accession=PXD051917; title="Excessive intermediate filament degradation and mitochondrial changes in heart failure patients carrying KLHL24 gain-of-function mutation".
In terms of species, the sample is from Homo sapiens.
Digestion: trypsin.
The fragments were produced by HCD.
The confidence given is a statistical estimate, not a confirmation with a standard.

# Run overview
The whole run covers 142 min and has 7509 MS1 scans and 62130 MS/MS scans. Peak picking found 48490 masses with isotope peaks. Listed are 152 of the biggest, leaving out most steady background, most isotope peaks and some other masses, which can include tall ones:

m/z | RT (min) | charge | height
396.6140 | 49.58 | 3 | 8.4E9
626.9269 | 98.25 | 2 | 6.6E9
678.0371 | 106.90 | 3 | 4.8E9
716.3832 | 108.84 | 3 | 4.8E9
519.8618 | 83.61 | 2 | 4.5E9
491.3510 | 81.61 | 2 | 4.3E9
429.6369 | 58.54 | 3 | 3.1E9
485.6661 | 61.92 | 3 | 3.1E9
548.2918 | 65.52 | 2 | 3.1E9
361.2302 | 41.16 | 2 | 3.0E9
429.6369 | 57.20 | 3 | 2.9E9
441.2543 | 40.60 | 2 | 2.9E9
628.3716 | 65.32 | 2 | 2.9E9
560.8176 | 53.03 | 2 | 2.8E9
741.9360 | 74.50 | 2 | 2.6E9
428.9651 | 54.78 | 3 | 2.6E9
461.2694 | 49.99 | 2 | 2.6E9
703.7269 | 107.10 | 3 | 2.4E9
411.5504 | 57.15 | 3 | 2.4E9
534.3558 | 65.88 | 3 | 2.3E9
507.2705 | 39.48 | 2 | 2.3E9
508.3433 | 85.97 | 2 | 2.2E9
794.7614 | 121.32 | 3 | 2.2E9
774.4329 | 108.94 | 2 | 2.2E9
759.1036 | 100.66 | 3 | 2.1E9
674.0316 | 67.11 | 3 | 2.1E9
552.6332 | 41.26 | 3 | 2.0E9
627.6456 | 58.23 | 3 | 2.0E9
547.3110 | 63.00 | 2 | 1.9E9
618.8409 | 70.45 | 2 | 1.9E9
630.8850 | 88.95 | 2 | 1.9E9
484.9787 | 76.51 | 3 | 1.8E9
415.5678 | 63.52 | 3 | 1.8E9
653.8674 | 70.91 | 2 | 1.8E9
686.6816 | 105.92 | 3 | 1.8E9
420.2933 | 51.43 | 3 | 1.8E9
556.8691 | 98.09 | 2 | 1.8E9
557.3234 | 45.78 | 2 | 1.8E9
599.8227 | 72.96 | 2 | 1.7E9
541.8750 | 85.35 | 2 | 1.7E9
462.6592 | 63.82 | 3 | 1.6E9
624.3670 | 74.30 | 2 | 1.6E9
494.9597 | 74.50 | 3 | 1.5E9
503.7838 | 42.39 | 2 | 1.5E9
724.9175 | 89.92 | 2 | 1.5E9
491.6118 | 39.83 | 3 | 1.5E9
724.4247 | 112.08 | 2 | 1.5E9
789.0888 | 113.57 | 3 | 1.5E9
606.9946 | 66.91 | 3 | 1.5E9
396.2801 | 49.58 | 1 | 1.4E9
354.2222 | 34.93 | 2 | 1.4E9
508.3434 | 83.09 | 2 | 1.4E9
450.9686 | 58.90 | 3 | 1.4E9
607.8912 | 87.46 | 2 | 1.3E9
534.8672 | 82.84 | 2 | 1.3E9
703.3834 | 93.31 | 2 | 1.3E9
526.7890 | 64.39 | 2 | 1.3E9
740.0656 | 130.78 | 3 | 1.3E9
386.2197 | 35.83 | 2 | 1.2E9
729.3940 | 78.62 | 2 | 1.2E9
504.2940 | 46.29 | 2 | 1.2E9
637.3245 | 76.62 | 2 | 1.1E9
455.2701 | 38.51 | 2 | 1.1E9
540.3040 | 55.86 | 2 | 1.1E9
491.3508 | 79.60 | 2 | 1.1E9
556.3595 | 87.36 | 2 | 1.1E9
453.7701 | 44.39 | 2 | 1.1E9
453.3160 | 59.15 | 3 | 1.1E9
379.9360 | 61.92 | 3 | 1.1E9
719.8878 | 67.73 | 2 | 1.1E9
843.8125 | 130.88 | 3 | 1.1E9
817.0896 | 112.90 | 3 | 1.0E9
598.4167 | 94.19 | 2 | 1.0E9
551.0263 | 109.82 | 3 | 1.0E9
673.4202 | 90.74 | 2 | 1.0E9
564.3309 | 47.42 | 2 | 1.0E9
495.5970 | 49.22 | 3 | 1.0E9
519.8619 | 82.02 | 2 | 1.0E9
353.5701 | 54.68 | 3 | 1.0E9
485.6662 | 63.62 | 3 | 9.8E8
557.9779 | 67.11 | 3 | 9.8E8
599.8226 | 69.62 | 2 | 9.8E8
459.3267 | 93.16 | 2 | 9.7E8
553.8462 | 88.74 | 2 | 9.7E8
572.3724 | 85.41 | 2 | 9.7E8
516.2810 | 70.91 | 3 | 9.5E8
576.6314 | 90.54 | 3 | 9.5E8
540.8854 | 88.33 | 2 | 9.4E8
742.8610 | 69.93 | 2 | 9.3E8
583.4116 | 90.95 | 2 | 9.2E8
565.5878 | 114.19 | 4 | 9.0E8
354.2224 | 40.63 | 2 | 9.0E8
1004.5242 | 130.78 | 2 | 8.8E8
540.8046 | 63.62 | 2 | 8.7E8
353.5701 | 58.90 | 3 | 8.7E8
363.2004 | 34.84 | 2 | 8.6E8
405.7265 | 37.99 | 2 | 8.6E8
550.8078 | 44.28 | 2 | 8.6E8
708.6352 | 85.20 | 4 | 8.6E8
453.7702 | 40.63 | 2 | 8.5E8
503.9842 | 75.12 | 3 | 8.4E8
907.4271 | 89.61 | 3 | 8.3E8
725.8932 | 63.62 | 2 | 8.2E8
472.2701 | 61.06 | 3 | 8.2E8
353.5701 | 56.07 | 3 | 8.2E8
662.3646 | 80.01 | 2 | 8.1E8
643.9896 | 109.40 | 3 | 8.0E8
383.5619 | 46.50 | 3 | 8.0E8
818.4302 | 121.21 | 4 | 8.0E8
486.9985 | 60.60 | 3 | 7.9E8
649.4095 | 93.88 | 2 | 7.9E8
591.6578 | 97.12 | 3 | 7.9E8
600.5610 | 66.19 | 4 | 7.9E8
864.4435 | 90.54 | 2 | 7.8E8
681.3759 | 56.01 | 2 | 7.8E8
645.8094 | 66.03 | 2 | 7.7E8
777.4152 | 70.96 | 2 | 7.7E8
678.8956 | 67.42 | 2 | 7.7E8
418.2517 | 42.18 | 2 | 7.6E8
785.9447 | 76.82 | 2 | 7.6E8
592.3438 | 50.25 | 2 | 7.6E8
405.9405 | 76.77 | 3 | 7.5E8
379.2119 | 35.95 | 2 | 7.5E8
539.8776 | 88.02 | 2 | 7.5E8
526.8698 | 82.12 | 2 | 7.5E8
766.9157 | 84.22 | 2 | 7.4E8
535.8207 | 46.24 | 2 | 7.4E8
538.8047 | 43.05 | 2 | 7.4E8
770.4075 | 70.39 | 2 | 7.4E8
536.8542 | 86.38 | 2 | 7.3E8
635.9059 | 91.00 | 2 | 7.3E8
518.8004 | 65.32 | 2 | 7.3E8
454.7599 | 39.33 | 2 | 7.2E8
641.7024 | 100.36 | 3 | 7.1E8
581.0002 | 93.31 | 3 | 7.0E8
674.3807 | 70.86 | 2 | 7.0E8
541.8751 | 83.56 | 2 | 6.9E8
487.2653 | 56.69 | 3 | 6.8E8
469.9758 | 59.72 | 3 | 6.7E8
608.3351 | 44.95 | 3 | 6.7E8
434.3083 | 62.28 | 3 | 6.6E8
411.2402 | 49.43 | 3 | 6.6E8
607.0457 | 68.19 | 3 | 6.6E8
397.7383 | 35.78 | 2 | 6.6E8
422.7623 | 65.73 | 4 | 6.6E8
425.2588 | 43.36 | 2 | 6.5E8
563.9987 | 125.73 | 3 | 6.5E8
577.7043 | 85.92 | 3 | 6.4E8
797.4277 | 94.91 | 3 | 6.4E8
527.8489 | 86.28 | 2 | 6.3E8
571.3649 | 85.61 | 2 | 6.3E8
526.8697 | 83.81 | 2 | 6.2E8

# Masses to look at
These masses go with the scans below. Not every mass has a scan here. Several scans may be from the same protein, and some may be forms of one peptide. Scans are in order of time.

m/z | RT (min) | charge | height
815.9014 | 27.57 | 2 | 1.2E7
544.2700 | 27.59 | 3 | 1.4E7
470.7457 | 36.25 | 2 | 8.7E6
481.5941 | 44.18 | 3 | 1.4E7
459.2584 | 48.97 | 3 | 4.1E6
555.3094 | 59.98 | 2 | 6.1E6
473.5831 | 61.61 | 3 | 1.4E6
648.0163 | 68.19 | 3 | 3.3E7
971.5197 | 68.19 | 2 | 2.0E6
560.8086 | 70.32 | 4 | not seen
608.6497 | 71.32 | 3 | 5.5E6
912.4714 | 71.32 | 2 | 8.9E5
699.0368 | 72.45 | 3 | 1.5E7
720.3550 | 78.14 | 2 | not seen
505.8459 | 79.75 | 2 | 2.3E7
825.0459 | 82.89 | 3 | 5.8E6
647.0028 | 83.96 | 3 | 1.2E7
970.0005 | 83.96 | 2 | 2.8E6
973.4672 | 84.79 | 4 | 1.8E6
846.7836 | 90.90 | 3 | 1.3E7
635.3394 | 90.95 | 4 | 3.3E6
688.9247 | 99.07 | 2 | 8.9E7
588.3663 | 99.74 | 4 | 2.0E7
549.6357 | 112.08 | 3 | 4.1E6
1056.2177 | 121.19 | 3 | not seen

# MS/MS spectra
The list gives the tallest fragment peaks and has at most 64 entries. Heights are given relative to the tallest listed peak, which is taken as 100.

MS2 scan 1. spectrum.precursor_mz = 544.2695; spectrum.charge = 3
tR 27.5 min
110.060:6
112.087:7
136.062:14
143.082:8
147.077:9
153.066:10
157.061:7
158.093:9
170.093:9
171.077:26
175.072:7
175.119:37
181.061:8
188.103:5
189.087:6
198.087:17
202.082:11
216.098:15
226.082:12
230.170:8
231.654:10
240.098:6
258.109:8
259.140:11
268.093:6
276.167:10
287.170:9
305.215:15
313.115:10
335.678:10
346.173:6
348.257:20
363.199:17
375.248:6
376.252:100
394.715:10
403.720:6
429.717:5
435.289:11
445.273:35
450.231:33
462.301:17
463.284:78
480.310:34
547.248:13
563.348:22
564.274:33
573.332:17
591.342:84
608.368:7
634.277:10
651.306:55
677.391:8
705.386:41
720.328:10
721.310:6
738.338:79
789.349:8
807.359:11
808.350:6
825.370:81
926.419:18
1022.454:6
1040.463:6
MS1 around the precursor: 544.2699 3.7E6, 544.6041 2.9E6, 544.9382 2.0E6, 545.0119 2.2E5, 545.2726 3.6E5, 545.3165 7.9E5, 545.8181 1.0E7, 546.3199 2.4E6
Best match: (+304.21)-ASQNTSSSNSSTR (99%)
Fragment assignments: y1 = 175.119; y2 = 276.167; y3 = 363.199; y4 = 450.231; y5 = 564.274; y6 = 651.306; y7 = 738.338; y8 = 825.370; y9 = 926.419; y10 = 1040.463; b1 = 376.252; b2 = 463.284; b3 = 591.342; b4 = 705.386; y1-NH3 = 158.093; y2-NH3 = 259.140; y3-NH3 = 346.173; y5-NH3 = 547.248; y6-NH3 = 634.277; y7-H2O = 720.328; y7-NH3 = 721.310; y8-H2O = 807.359; y8-NH3 = 808.350; y10-H2O = 1022.454; b2-H2O = 445.273; b3-H2O = 573.332; a1 = 348.257; a2 = 435.289; a3 = 563.348; a4 = 677.391; internal SS-CO = 147.077; internal SS-H2O = 157.061; internal TS-H2O = 171.077; internal SS = 175.072; internal SQ-CO = 188.103; internal TS = 189.087; internal SQ-H2O = 198.087; internal SN = 202.082; internal SQ = 216.098; Imm-R-NH3 = 112.087; intact tag = 305.215

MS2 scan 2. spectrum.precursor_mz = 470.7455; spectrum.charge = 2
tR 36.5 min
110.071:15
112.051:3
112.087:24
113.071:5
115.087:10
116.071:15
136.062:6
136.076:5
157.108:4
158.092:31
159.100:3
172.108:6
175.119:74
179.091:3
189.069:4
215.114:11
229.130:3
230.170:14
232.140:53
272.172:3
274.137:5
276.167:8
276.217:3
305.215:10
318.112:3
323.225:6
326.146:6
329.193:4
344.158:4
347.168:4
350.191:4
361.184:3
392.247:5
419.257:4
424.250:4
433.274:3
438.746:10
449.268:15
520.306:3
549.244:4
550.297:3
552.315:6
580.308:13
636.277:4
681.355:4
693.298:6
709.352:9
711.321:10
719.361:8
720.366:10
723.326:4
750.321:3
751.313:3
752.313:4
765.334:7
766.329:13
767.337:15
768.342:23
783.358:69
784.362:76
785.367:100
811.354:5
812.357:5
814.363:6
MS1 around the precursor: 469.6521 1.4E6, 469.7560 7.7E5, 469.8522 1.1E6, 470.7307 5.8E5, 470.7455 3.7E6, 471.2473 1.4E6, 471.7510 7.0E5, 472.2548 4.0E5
Best match: unknown

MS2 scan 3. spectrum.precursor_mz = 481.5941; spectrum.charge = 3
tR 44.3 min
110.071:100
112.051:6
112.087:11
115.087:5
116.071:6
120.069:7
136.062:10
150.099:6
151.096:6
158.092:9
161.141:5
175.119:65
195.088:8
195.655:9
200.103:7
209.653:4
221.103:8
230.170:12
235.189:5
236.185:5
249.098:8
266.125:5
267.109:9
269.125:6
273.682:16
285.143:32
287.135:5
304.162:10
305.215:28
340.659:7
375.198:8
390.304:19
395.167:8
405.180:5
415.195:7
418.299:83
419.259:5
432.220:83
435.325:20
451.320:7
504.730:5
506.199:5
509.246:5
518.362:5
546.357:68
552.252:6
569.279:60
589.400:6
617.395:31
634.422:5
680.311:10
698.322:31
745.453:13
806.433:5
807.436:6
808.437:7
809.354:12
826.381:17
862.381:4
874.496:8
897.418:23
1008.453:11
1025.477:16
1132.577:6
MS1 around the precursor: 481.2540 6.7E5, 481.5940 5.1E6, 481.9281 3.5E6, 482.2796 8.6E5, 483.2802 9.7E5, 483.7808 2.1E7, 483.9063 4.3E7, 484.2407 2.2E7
Best match: (+304.21)-LQAQEHGAER (99%)
Fragment assignments: y1 = 175.119; y2 = 304.162; y3 = 375.198; y4 = 432.220; y5 = 569.279; y5(2+) = 285.143; y6 = 698.322; y7 = 826.381; y8 = 897.418; y9 = 1025.477; b1 = 418.299; b2 = 546.357; b3 = 617.395; b4 = 745.453; b5 = 874.496; y1-NH3 = 158.092; y2-NH3 = 287.135; y4-NH3 = 415.195; y5-NH3 = 552.252; y6-H2O = 680.311; y6-H2O(2+) = 340.659; y7-NH3 = 809.354; y7-NH3(2+) = 405.180; y9-NH3 = 1008.453; y9-NH3(2+) = 504.730; a1 = 390.304; a2 = 518.362; a3 = 589.400; internal HG = 195.088; internal QA = 200.103; internal EH-H2O = 249.098; internal HGA = 266.125; internal EH = 267.109; internal QEH = 395.167; Imm-H = 110.071; Imm-R-NH3 = 112.087; intact tag = 305.215

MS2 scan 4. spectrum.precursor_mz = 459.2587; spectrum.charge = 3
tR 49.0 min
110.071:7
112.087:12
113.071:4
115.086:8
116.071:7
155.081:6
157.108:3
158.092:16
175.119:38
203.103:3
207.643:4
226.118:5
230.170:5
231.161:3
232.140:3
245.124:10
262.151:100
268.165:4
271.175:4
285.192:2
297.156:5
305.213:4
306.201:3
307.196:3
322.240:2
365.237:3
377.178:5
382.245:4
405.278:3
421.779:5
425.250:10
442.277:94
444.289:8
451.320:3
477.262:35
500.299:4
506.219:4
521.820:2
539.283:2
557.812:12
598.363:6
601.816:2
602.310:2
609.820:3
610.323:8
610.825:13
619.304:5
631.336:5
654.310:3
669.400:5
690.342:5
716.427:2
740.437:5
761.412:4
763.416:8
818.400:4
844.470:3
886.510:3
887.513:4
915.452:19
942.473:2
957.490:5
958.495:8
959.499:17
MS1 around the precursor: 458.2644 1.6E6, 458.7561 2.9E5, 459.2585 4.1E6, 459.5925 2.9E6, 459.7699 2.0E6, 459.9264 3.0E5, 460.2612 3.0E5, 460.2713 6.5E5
Best match: (+304.21)-RPGAALEDSR (99%)
Fragment assignments: y1 = 175.119; y2 = 262.151; y3 = 377.178; y4 = 506.219; y5 = 619.304; y6 = 690.342; y8 = 818.400; y9 = 915.452; b1(2+) = 231.161; b7(2+) = 500.299; b8(2+) = 557.812; y1-H2O = 157.108; y1-NH3 = 158.092; y2-NH3 = 245.124; b2-NH3(2+) = 271.175; b3-NH3 = 598.363; b4-NH3 = 669.400; b5-NH3 = 740.437; internal PG = 155.081; internal PGA = 226.118; internal PGAA = 297.156; internal PGAALE = 539.283; Imm-R-NH3 = 112.087; intact tag = 305.213

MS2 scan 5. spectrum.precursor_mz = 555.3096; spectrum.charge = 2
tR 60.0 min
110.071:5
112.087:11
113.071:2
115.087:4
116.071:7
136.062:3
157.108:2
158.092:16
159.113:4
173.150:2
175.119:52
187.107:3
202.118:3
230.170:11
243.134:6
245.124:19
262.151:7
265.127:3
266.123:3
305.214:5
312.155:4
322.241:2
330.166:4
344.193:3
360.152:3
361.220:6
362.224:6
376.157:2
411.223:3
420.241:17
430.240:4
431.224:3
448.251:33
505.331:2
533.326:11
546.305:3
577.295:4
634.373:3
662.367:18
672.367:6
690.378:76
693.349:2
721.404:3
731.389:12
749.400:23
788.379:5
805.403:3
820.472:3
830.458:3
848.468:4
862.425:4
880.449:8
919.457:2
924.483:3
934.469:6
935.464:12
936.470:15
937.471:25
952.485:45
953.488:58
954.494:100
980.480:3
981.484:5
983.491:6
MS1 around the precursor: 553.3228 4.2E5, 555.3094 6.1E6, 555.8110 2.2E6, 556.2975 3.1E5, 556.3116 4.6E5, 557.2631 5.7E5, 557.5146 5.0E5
Best match: (+304.21)-DLESVSR (99%)
Fragment assignments: y1 = 175.119; y2 = 262.151; y3 = 361.220; y4 = 448.251; y5 = 577.295; y6 = 690.378; b1 = 420.241; b2 = 533.326; b3 = 662.367; b4 = 749.400; b5 = 848.468; y1-H2O = 157.108; y1-NH3 = 158.092; y2-NH3 = 245.124; y3-NH3 = 344.193; y4-H2O = 430.240; y4-NH3 = 431.224; y6-H2O = 672.367; b4-H2O = 731.389; b5-H2O = 830.458; a2 = 505.331; a3 = 634.373; a4 = 721.404; a5 = 820.472; parent-H2O(2+) = 546.305; internal SV-CO = 159.113; internal SV = 187.107; internal LE = 243.134; internal LES-H2O = 312.155; internal LES = 330.166; Imm-R-NH3 = 112.087; intact tag = 305.214

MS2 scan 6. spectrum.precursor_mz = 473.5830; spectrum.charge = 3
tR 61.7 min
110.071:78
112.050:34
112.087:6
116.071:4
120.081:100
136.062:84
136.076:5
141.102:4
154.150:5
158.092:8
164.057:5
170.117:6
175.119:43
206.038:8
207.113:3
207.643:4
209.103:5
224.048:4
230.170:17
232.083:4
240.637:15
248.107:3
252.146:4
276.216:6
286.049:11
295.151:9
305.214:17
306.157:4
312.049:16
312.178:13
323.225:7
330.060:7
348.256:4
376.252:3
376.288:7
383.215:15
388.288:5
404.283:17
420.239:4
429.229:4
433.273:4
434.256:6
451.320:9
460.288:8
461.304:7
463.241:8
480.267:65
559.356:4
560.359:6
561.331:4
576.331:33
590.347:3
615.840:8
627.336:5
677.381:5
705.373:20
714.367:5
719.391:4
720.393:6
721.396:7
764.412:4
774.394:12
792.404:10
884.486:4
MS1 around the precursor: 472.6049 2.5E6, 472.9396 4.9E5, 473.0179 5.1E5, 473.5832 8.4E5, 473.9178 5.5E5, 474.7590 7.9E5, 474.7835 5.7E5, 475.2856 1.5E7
Best match: (+304.21)-VGDESFPAHR (99%)
Fragment assignments: y1 = 175.119; y2 = 312.178; y3 = 383.215; y4 = 480.267; y4(2+) = 240.637; y5 = 627.336; y6 = 714.367; b1 = 404.283; b2 = 461.304; b3 = 576.331; b4 = 705.373; b5 = 792.404; y1-NH3 = 158.092; y2-NH3 = 295.151; y4-NH3 = 463.241; b5-H2O = 774.394; a1 = 376.288; a4 = 677.381; a5 = 764.412; internal AH = 209.103; internal PAH = 306.157; Imm-H = 110.071; Imm-R-NH3 = 112.087; Imm-F = 120.081; intact tag = 305.214
Looks chimeric with: (+304.21)-EVGEHVVSVR/3 at m/z 472.27, with y4 = 460.288; y5 = 559.356; b3 = 590.347; b4 = 719.391

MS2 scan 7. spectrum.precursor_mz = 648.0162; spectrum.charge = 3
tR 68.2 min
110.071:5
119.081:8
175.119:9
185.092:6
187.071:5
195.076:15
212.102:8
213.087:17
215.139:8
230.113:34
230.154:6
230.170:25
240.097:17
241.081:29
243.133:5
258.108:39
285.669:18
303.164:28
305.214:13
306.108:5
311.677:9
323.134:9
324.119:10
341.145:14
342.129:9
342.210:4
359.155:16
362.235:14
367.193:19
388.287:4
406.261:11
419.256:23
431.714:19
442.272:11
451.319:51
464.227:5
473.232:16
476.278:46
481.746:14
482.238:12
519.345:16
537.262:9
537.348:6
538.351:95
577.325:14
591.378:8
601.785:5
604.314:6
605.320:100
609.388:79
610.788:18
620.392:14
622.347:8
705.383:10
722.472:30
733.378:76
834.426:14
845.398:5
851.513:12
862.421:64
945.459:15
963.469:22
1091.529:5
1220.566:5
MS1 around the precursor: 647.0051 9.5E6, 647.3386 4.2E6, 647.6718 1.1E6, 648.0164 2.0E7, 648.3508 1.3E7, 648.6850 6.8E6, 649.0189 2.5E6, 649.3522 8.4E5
Best match: (+304.21)-GGGEQETQELASK(+304.21) (99%)
Fragment assignments: y1 = 451.319; y2 = 538.351; y3 = 609.388; y4 = 722.472; y5 = 851.513; b1 = 362.235; b2 = 419.256; b3 = 476.278; b4 = 605.320; b5 = 733.378; b6 = 862.421; b7 = 963.469; b8 = 1091.529; b9 = 1220.566; y3-H2O = 591.378; b6-NH3 = 845.398; b7-H2O = 945.459; a4 = 577.325; a5 = 705.383; a6 = 834.426; internal GE = 187.071; internal TQ-H2O = 212.102; internal EL-CO = 215.139; internal TQ = 230.113; internal EQ-H2O = 240.097; internal EL = 243.133; internal EQ = 258.108; internal QET-H2O = 341.145; internal QET = 359.155; intact tag = 305.214

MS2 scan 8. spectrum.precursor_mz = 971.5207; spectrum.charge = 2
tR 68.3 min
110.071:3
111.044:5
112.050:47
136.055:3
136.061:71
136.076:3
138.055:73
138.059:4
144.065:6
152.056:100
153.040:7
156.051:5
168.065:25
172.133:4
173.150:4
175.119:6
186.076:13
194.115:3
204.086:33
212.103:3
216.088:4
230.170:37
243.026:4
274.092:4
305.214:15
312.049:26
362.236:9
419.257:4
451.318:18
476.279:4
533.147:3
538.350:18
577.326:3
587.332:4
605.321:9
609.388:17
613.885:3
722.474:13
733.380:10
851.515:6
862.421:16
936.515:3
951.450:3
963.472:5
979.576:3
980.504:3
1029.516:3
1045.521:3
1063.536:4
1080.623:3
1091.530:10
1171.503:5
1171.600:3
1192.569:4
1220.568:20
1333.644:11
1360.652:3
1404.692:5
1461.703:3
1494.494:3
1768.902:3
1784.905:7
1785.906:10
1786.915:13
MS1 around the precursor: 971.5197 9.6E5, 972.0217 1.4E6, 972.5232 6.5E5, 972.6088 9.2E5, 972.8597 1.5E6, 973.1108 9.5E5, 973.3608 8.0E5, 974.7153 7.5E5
The same neutral mass as scan 7, in a different charge state and at about the same time. The peaks in common include scan 7's b7, b8, b9, y1, y2, y3, y4 and y5.
Best match: (+304.21)-GGGEQETQELASK(+304.21) (99%)
Fragment assignments: y1 = 451.318; y2 = 538.350; y3 = 609.388; y4 = 722.474; y5 = 851.515; y6 = 979.576; y7 = 1080.623; b1 = 362.236; b2 = 419.257; b3 = 476.279; b4 = 605.321; b5 = 733.380; b6 = 862.421; b7 = 963.472; b8 = 1091.530; b9 = 1220.568; b10 = 1333.644; b11 = 1404.692; a4 = 577.326; a8 = 1063.536; a9 = 1192.569; intact tag = 305.214

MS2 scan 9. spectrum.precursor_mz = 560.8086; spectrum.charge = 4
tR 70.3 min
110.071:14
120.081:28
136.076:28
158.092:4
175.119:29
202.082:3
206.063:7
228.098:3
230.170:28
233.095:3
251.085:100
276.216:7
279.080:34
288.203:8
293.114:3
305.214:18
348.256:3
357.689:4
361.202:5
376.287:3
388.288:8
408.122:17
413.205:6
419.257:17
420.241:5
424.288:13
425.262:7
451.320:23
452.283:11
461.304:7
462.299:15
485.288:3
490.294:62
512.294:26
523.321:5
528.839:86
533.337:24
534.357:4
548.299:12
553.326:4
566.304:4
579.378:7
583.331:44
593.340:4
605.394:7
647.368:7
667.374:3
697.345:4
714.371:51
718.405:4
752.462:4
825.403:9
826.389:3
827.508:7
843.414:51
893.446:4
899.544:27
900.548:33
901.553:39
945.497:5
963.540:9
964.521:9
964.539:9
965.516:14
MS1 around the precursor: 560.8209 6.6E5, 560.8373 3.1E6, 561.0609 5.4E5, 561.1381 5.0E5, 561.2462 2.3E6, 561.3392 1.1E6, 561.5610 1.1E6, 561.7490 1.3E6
Best match: unknown

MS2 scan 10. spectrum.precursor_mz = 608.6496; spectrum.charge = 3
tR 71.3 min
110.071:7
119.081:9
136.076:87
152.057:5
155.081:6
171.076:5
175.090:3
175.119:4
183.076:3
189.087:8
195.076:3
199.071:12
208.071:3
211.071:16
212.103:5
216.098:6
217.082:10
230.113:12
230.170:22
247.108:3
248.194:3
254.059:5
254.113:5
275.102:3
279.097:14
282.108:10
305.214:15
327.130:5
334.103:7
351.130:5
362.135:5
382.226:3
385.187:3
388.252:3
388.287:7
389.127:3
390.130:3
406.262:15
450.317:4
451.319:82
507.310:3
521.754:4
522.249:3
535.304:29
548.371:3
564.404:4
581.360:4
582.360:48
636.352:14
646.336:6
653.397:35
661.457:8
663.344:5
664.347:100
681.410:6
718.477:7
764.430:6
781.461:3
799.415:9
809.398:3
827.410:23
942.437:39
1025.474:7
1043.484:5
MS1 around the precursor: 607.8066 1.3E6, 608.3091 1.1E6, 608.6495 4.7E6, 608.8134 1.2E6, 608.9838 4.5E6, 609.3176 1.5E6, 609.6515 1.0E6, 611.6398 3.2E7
Best match: (+304.21)-TEEYDTQAMK(+304.21) (99%)
Fragment assignments: y1 = 451.319; y2 = 582.360; y3 = 653.397; y4 = 781.461; b1 = 406.262; b2 = 535.304; b3 = 664.347; b4 = 827.410; b5 = 942.437; b6 = 1043.484; y4-NH3 = 764.430; b3-H2O = 646.336; b4-H2O = 809.398; b6-H2O = 1025.474; a2 = 507.310; a3 = 636.352; a4 = 799.415; internal DT-CO = 189.087; internal DT-H2O = 199.071; internal TQ-H2O = 212.103; internal DT = 217.082; internal TQ = 230.113; internal YD = 279.097; Imm-Y = 136.076; intact tag = 305.214

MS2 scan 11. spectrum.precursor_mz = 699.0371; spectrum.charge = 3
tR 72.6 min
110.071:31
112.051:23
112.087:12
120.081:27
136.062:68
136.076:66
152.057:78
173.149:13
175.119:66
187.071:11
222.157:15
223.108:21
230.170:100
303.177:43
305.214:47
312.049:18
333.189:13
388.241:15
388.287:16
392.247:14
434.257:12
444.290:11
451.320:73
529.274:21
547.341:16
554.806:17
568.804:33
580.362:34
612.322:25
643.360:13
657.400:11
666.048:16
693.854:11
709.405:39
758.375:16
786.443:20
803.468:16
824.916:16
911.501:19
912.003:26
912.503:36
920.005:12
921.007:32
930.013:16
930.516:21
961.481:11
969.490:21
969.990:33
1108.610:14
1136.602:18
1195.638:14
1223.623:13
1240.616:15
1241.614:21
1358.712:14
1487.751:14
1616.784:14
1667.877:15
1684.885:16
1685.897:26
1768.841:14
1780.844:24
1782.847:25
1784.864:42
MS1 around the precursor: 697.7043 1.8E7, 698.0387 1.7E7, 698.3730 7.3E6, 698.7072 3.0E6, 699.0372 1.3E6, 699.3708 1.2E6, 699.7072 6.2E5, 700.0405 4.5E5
Best match: (+304.21)-RVNEFGESYEEK(+304.21) (99%)
Fragment assignments: y1 = 451.320; y2 = 580.362; y3 = 709.405; b4 = 803.468; b7 = 1136.602; b7(2+) = 568.804; b8 = 1223.623; b8(2+) = 612.322; b9(2+) = 693.854; b10(2+) = 758.375; y11-H2O = 1616.784; b3-NH3 = 657.400; b4-NH3 = 786.443; a7 = 1108.610; a8 = 1195.638; Imm-R-NH3 = 112.087; Imm-F = 120.081; Imm-Y = 136.076; intact tag = 305.214

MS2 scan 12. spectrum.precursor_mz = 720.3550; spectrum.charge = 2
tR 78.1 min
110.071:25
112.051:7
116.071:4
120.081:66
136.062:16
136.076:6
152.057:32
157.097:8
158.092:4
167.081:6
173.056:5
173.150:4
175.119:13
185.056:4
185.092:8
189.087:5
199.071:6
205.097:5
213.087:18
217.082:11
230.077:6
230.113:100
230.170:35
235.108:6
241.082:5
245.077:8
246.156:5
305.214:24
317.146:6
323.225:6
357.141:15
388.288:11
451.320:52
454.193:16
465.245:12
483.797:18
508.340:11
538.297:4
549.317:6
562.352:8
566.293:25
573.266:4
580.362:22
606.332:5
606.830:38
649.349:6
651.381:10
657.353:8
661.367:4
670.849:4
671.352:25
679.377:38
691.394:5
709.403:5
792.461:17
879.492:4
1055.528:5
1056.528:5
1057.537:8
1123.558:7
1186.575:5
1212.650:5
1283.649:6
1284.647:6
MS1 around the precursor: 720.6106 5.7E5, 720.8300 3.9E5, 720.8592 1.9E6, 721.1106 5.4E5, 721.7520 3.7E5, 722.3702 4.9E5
Best match: (+304.21)-C(+57.02)TLISEDSPN (99%)
Fragment assignments: y2 = 230.113; y3 = 317.146; b1 = 465.245; b2 = 566.293; b3 = 679.377; b4 = 792.461; b5 = 879.492; b7 = 1123.558; y2-NH3 = 213.087; b3-H2O = 661.367; a2 = 538.297; a3 = 651.381; intact tag = 305.214

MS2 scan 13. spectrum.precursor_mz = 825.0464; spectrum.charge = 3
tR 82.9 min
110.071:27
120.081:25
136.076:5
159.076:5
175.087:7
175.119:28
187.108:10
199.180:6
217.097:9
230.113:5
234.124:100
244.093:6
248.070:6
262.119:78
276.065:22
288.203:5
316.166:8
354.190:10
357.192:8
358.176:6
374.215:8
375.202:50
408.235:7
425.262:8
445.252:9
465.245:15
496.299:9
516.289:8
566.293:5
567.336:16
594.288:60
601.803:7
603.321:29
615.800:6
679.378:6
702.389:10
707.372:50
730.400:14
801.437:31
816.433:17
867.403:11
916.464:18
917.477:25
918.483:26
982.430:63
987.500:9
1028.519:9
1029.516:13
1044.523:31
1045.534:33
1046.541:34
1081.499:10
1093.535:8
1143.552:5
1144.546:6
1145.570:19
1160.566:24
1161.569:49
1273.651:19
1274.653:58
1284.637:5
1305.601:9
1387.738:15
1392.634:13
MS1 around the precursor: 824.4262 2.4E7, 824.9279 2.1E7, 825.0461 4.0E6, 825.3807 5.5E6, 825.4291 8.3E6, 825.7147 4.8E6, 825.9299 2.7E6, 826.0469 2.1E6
Best match: (+304.21)-C(+57.02)ELC(+57.02)DVSC(+57.02)TGADAYAAHIR (99%)
Fragment assignments: y1 = 175.119; y2 = 288.203; y3 = 425.262; y4 = 496.299; y5 = 567.336; y6 = 730.400; y7 = 801.437; y8 = 916.464; y9 = 987.500; y10 = 1044.523; y11 = 1145.570; y12 = 1305.601; y13 = 1392.634; b1 = 465.245; b2 = 594.288; b3 = 707.372; b4 = 867.403; b5 = 982.430; b6 = 1081.499; y3-NH3 = 408.235; y6-NH3(2+) = 357.192; a2 = 566.293; a3 = 679.378; internal TGA = 230.113; internal GAD = 244.093; Imm-H = 110.071; Imm-Y = 136.076; y10 13C = 1045.534; y10 13C2 = 1046.541

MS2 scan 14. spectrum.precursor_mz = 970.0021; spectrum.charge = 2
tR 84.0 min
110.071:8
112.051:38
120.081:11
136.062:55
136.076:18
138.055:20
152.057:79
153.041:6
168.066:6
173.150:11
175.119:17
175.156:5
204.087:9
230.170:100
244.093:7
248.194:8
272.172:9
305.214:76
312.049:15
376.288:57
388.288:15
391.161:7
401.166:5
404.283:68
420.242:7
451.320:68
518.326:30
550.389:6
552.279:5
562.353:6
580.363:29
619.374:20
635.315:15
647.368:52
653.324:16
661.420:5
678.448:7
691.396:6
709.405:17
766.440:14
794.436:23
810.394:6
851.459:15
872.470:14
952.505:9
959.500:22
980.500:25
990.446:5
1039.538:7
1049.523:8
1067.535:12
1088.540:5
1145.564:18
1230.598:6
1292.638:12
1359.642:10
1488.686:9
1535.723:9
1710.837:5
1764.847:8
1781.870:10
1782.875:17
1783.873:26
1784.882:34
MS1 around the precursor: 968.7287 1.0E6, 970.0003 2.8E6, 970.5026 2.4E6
Against scan 11, the neutral mass is about 156.10 Da lighter. The peaks in common include scan 11's y1, y2 and y3. Moved by the same mass: that scan's b4 to 647.368 (b3 here), b7 to 980.500 (b6 here), b8 to 1067.535 (b7 here).
Best match: (+304.21)-VNEFGESYEEK(+304.21) (99%)
Fragment assignments: y1 = 451.320; y2 = 580.363; y3 = 709.405; y4 = 872.470; y5 = 959.500; y6 = 1088.540; y7 = 1145.564; y8 = 1292.638; y10 = 1535.723; b1 = 404.283; b2 = 518.326; b3 = 647.368; b4 = 794.436; b5 = 851.459; b6 = 980.500; b7 = 1067.535; b8 = 1230.598; b9 = 1359.642; b10 = 1488.686; y2-H2O = 562.353; y3-H2O = 691.396; b7-H2O = 1049.523; a1 = 376.288; a3 = 619.374; a4 = 766.440; a6 = 952.505; a7 = 1039.538; internal NE = 244.093; internal NEF = 391.161; Imm-F = 120.081; Imm-Y = 136.076; intact tag = 305.214

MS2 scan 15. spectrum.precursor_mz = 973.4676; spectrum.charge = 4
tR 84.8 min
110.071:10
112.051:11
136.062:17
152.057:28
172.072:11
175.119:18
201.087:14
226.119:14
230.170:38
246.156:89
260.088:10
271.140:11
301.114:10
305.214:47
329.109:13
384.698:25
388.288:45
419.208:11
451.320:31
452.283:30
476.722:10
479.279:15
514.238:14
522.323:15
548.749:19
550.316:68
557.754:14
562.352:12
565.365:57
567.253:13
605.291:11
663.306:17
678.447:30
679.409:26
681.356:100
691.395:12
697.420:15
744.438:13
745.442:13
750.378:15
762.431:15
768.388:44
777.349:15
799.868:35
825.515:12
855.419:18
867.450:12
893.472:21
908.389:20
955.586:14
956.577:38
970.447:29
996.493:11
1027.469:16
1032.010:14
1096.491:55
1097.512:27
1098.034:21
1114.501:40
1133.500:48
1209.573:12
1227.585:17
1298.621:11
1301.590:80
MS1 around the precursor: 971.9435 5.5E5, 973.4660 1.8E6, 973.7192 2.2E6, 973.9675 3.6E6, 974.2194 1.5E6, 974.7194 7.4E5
Best match: (+304.21)-SSAMSSDGSLAENGVMAEEK(+304.21)PAPQMNGSTGDAR (99%)
Fragment assignments: y1 = 175.119; y2 = 246.156; y7 = 663.306; y8 = 777.349; y9 = 908.389; y11 = 1133.500; y11(2+) = 567.253; y13 = 1301.590; y14(2+) = 867.450; y16(2+) = 996.493; y17(2+) = 1032.010; b2 = 479.279; b3 = 550.316; b4 = 681.356; b5 = 768.388; b6 = 855.419; b7 = 970.447; b8 = 1027.469; b9 = 1114.501; b10 = 1227.585; b11 = 1298.621; b5-H2O = 750.378; b9-H2O = 1096.491; b10-H2O = 1209.573; a3 = 522.323; internal NG = 172.072; internal AE = 201.087; internal PQ = 226.119; internal SDG = 260.088; internal NGV = 271.140; internal ENG = 301.114; internal EK(+304.21) = 562.352; internal EEK(+304.21) = 691.395; internal AEEK(+304.21) = 762.431; intact tag = 305.214

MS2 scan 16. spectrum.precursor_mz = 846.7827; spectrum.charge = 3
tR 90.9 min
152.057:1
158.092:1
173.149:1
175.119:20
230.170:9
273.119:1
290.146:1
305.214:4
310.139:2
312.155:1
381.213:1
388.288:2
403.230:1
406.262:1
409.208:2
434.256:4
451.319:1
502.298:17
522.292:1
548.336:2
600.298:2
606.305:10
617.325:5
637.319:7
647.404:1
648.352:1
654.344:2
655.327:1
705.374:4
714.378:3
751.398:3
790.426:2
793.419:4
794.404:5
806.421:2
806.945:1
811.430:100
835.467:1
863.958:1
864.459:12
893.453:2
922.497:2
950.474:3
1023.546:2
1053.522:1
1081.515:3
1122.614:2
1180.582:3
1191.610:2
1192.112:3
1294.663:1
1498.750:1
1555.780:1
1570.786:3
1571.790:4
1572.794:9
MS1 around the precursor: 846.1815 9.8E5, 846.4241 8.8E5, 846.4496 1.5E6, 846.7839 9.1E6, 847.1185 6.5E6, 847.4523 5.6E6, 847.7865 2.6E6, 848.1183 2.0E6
Best match: (+304.21)-EGDVTSGMVK(+304.21)DPPDVLDR (99%)
Fragment assignments: y1 = 175.119; y2 = 290.146; y3 = 403.230; y4 = 502.298; y5 = 617.325; y6 = 714.378; y7 = 811.430; b1 = 434.256; b3 = 606.305; b4 = 705.374; b5 = 806.421; b6 = 893.453; b7 = 950.474; b8 = 1081.515; b9 = 1180.582; b10(2+) = 806.945; b11(2+) = 864.459; y1-NH3 = 158.092; y2-NH3 = 273.119; y5-NH3 = 600.298; y7-H2O = 793.419; y7-NH3 = 794.404; a1 = 406.262; a8 = 1053.522; internal DPP = 310.139; internal PDV = 312.155; internal PPDV = 409.208; internal PPDVL = 522.292; internal K(+304.21)D = 548.336; internal PPDVLD = 637.319; internal VK(+304.21)D = 647.404; intact tag = 305.214

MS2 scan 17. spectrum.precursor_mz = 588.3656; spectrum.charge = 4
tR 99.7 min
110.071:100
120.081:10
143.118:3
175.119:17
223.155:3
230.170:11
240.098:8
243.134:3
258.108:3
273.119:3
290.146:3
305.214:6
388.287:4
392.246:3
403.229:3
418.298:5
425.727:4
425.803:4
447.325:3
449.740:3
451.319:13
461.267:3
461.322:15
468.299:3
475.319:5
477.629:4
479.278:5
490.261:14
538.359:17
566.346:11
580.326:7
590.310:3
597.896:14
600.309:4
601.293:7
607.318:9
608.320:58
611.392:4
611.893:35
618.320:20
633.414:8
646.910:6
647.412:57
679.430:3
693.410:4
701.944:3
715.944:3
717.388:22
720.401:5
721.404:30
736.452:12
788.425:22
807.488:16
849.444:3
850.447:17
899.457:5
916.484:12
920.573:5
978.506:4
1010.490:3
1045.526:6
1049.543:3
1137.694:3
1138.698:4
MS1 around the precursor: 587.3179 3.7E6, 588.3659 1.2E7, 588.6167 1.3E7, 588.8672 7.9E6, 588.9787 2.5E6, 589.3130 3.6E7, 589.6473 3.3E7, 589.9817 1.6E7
Best match: (+304.21)-IK(+304.21)APGFAHLAGLDK(+304.21) (99%)
Fragment assignments: y1 = 451.319; y2 = 566.346; y3 = 679.430; y4 = 736.452; y5 = 807.488; y6 = 920.573; b1 = 418.298; b2(2+) = 425.803; b3(2+) = 461.322; b5(2+) = 538.359; b6(2+) = 611.893; b7(2+) = 647.412; b8(2+) = 715.944; b8(3+) = 477.629; Imm-H = 110.071; Imm-F = 120.081; intact tag = 305.214

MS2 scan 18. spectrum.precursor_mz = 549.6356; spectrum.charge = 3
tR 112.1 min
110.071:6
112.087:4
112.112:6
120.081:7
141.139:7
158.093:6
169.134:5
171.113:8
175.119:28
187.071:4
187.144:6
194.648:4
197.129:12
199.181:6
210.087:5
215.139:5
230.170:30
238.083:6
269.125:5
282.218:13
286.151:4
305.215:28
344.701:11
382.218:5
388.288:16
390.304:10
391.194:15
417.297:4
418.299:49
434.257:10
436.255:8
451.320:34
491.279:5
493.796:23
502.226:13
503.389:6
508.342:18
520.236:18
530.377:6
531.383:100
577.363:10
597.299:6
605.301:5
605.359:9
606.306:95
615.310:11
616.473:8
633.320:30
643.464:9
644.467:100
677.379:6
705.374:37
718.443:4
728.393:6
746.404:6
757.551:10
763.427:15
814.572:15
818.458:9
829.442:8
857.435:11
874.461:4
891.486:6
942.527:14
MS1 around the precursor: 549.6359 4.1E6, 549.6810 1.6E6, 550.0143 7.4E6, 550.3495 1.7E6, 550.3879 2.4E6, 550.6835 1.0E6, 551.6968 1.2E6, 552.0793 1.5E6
Against scan 16, this peptide measures about 891.44 Da lighter. The peaks in common include that scan's b1, b3 and b4.
Best match: (+304.21)-EGDVTSGM(+15.99)VK(+304.21) (95%)
Fragment assignments: y1 = 451.320; y6 = 942.527; b1 = 434.257; b2 = 491.279; b3 = 606.306; b4 = 705.374; a4 = 677.379; intact tag = 305.215

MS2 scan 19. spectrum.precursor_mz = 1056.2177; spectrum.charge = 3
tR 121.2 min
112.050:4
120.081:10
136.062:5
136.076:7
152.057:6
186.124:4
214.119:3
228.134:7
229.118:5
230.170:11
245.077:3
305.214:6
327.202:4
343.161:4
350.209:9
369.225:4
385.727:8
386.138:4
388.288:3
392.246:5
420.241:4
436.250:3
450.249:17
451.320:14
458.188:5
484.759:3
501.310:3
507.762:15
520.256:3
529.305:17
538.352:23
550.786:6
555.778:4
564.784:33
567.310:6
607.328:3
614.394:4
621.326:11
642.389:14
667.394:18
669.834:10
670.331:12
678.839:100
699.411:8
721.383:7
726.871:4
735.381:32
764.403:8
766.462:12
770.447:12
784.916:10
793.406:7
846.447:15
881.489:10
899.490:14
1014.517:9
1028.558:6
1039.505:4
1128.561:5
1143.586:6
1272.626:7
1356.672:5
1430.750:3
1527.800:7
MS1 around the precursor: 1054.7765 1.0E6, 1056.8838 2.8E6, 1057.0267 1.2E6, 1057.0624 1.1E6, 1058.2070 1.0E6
Best match: (+304.21)-SHLGAEN(+0.98)NIDLVLNVEDFDVESK(+304.21) (98%)
Fragment assignments: y1 = 451.320; y2 = 538.352; y3 = 667.394; y4 = 766.462; y5 = 881.489; y6 = 1028.558; y7 = 1143.586; y8 = 1272.626; b1 = 392.246; b2 = 529.305; b3 = 642.389; b4 = 699.411; b4(2+) = 350.209; b5 = 770.447; b5(2+) = 385.727; b6 = 899.490; b6(2+) = 450.249; b7 = 1014.517; b7(2+) = 507.762; b8 = 1128.561; b8(2+) = 564.784; b9(2+) = 621.326; b10 = 1356.672; b10(2+) = 678.839; b11(2+) = 735.381; b12(2+) = 784.916; b8-H2O(2+) = 555.778; b10-H2O(2+) = 669.834; b10-NH3(2+) = 670.331; b11-NH3(2+) = 726.871; a2 = 501.310; a3 = 614.394; internal NV-CO = 186.124; internal NV = 214.119; internal NI = 228.134; internal ID = 229.118; internal EN(+0.98) = 245.077; internal VLN = 327.202; internal N(+0.98)NI = 343.161; internal N(+0.98)NID = 458.188; Imm-F = 120.081; intact tag = 305.214

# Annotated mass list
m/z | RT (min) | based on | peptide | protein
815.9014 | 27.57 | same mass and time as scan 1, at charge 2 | (+304.21)-ASQNTSSSNSSTR | ZFR
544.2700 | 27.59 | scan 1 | (+304.21)-ASQNTSSSNSSTR | ZFR
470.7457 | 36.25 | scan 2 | not assigned | -
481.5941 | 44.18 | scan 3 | (+304.21)-LQAQEHGAER | RABEP2
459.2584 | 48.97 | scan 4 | (+304.21)-RPGAALEDSR | RABEP2
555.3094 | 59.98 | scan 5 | (+304.21)-DLESVSR | RABEP2
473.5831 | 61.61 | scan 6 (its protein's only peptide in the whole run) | (+304.21)-VGDESFPAHR | PATZ1 (rests on one peptide)
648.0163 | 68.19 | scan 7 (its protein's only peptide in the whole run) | (+304.21)-GGGEQETQELASK(+304.21) | PURB (rests on one peptide)
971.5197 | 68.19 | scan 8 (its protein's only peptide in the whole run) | (+304.21)-GGGEQETQELASK(+304.21) | PURB (rests on one peptide)
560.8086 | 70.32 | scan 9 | not assigned | -
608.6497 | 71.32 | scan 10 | (+304.21)-TEEYDTQAMK(+304.21) | CLPTM1L
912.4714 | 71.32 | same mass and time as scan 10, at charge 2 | (+304.21)-TEEYDTQAMK(+304.21) | CLPTM1L
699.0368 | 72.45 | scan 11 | (+304.21)-RVNEFGESYEEK(+304.21) | CLPTM1L
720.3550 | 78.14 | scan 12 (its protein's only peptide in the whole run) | (+304.21)-C(+57.02)TLISEDSPN | LIPT2 (rests on one peptide)
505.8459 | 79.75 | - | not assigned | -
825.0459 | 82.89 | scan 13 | (+304.21)-C(+57.02)ELC(+57.02)DVSC(+57.02)TGADAYAAHIR | ZFR
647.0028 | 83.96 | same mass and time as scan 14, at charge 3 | (+304.21)-VNEFGESYEEK(+304.21) | CLPTM1L
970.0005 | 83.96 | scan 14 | (+304.21)-VNEFGESYEEK(+304.21) | CLPTM1L
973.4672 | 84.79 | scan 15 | (+304.21)-SSAMSSDGSLAENGVMAEEK(+304.21)PAPQMNGSTGDAR | FAM120A
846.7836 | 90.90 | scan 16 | (+304.21)-EGDVTSGMVK(+304.21)DPPDVLDR | ZFR
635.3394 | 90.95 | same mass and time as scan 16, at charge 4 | (+304.21)-EGDVTSGMVK(+304.21)DPPDVLDR | ZFR
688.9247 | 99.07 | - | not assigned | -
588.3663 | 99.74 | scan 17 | (+304.21)-IK(+304.21)APGFAHLAGLDK(+304.21) | NDUFS2
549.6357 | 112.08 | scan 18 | (+304.21)-EGDVTSGM(+15.99)VK(+304.21) | ZFR
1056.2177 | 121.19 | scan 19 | (+304.21)-SHLGAEN(+0.98)NIDLVLNVEDFDVESK(+304.21) | CLPTM1L

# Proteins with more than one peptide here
- Scans 1, 13, 16 and 18: 4 peptides of Zinc finger RNA-binding protein (ZFR, Q96KR1). These scans cover residues 364-376, 384-402 and 879-896 of its 1074 residues.
- Scans 3, 4 and 5: 3 peptides of Rab GTPase-binding effector protein 2 (RABEP2, Q9H5N1). These scans cover residues 17-26, 305-311 and 432-441 of its 569 residues.
- Scans 10, 11, 14 and 19: 4 peptides of Lipid scramblase CLPTM1L (CLPTM1L, Q96KA5). These scans cover residues 63-85, 393-402 and 519-530 of its 538 residues.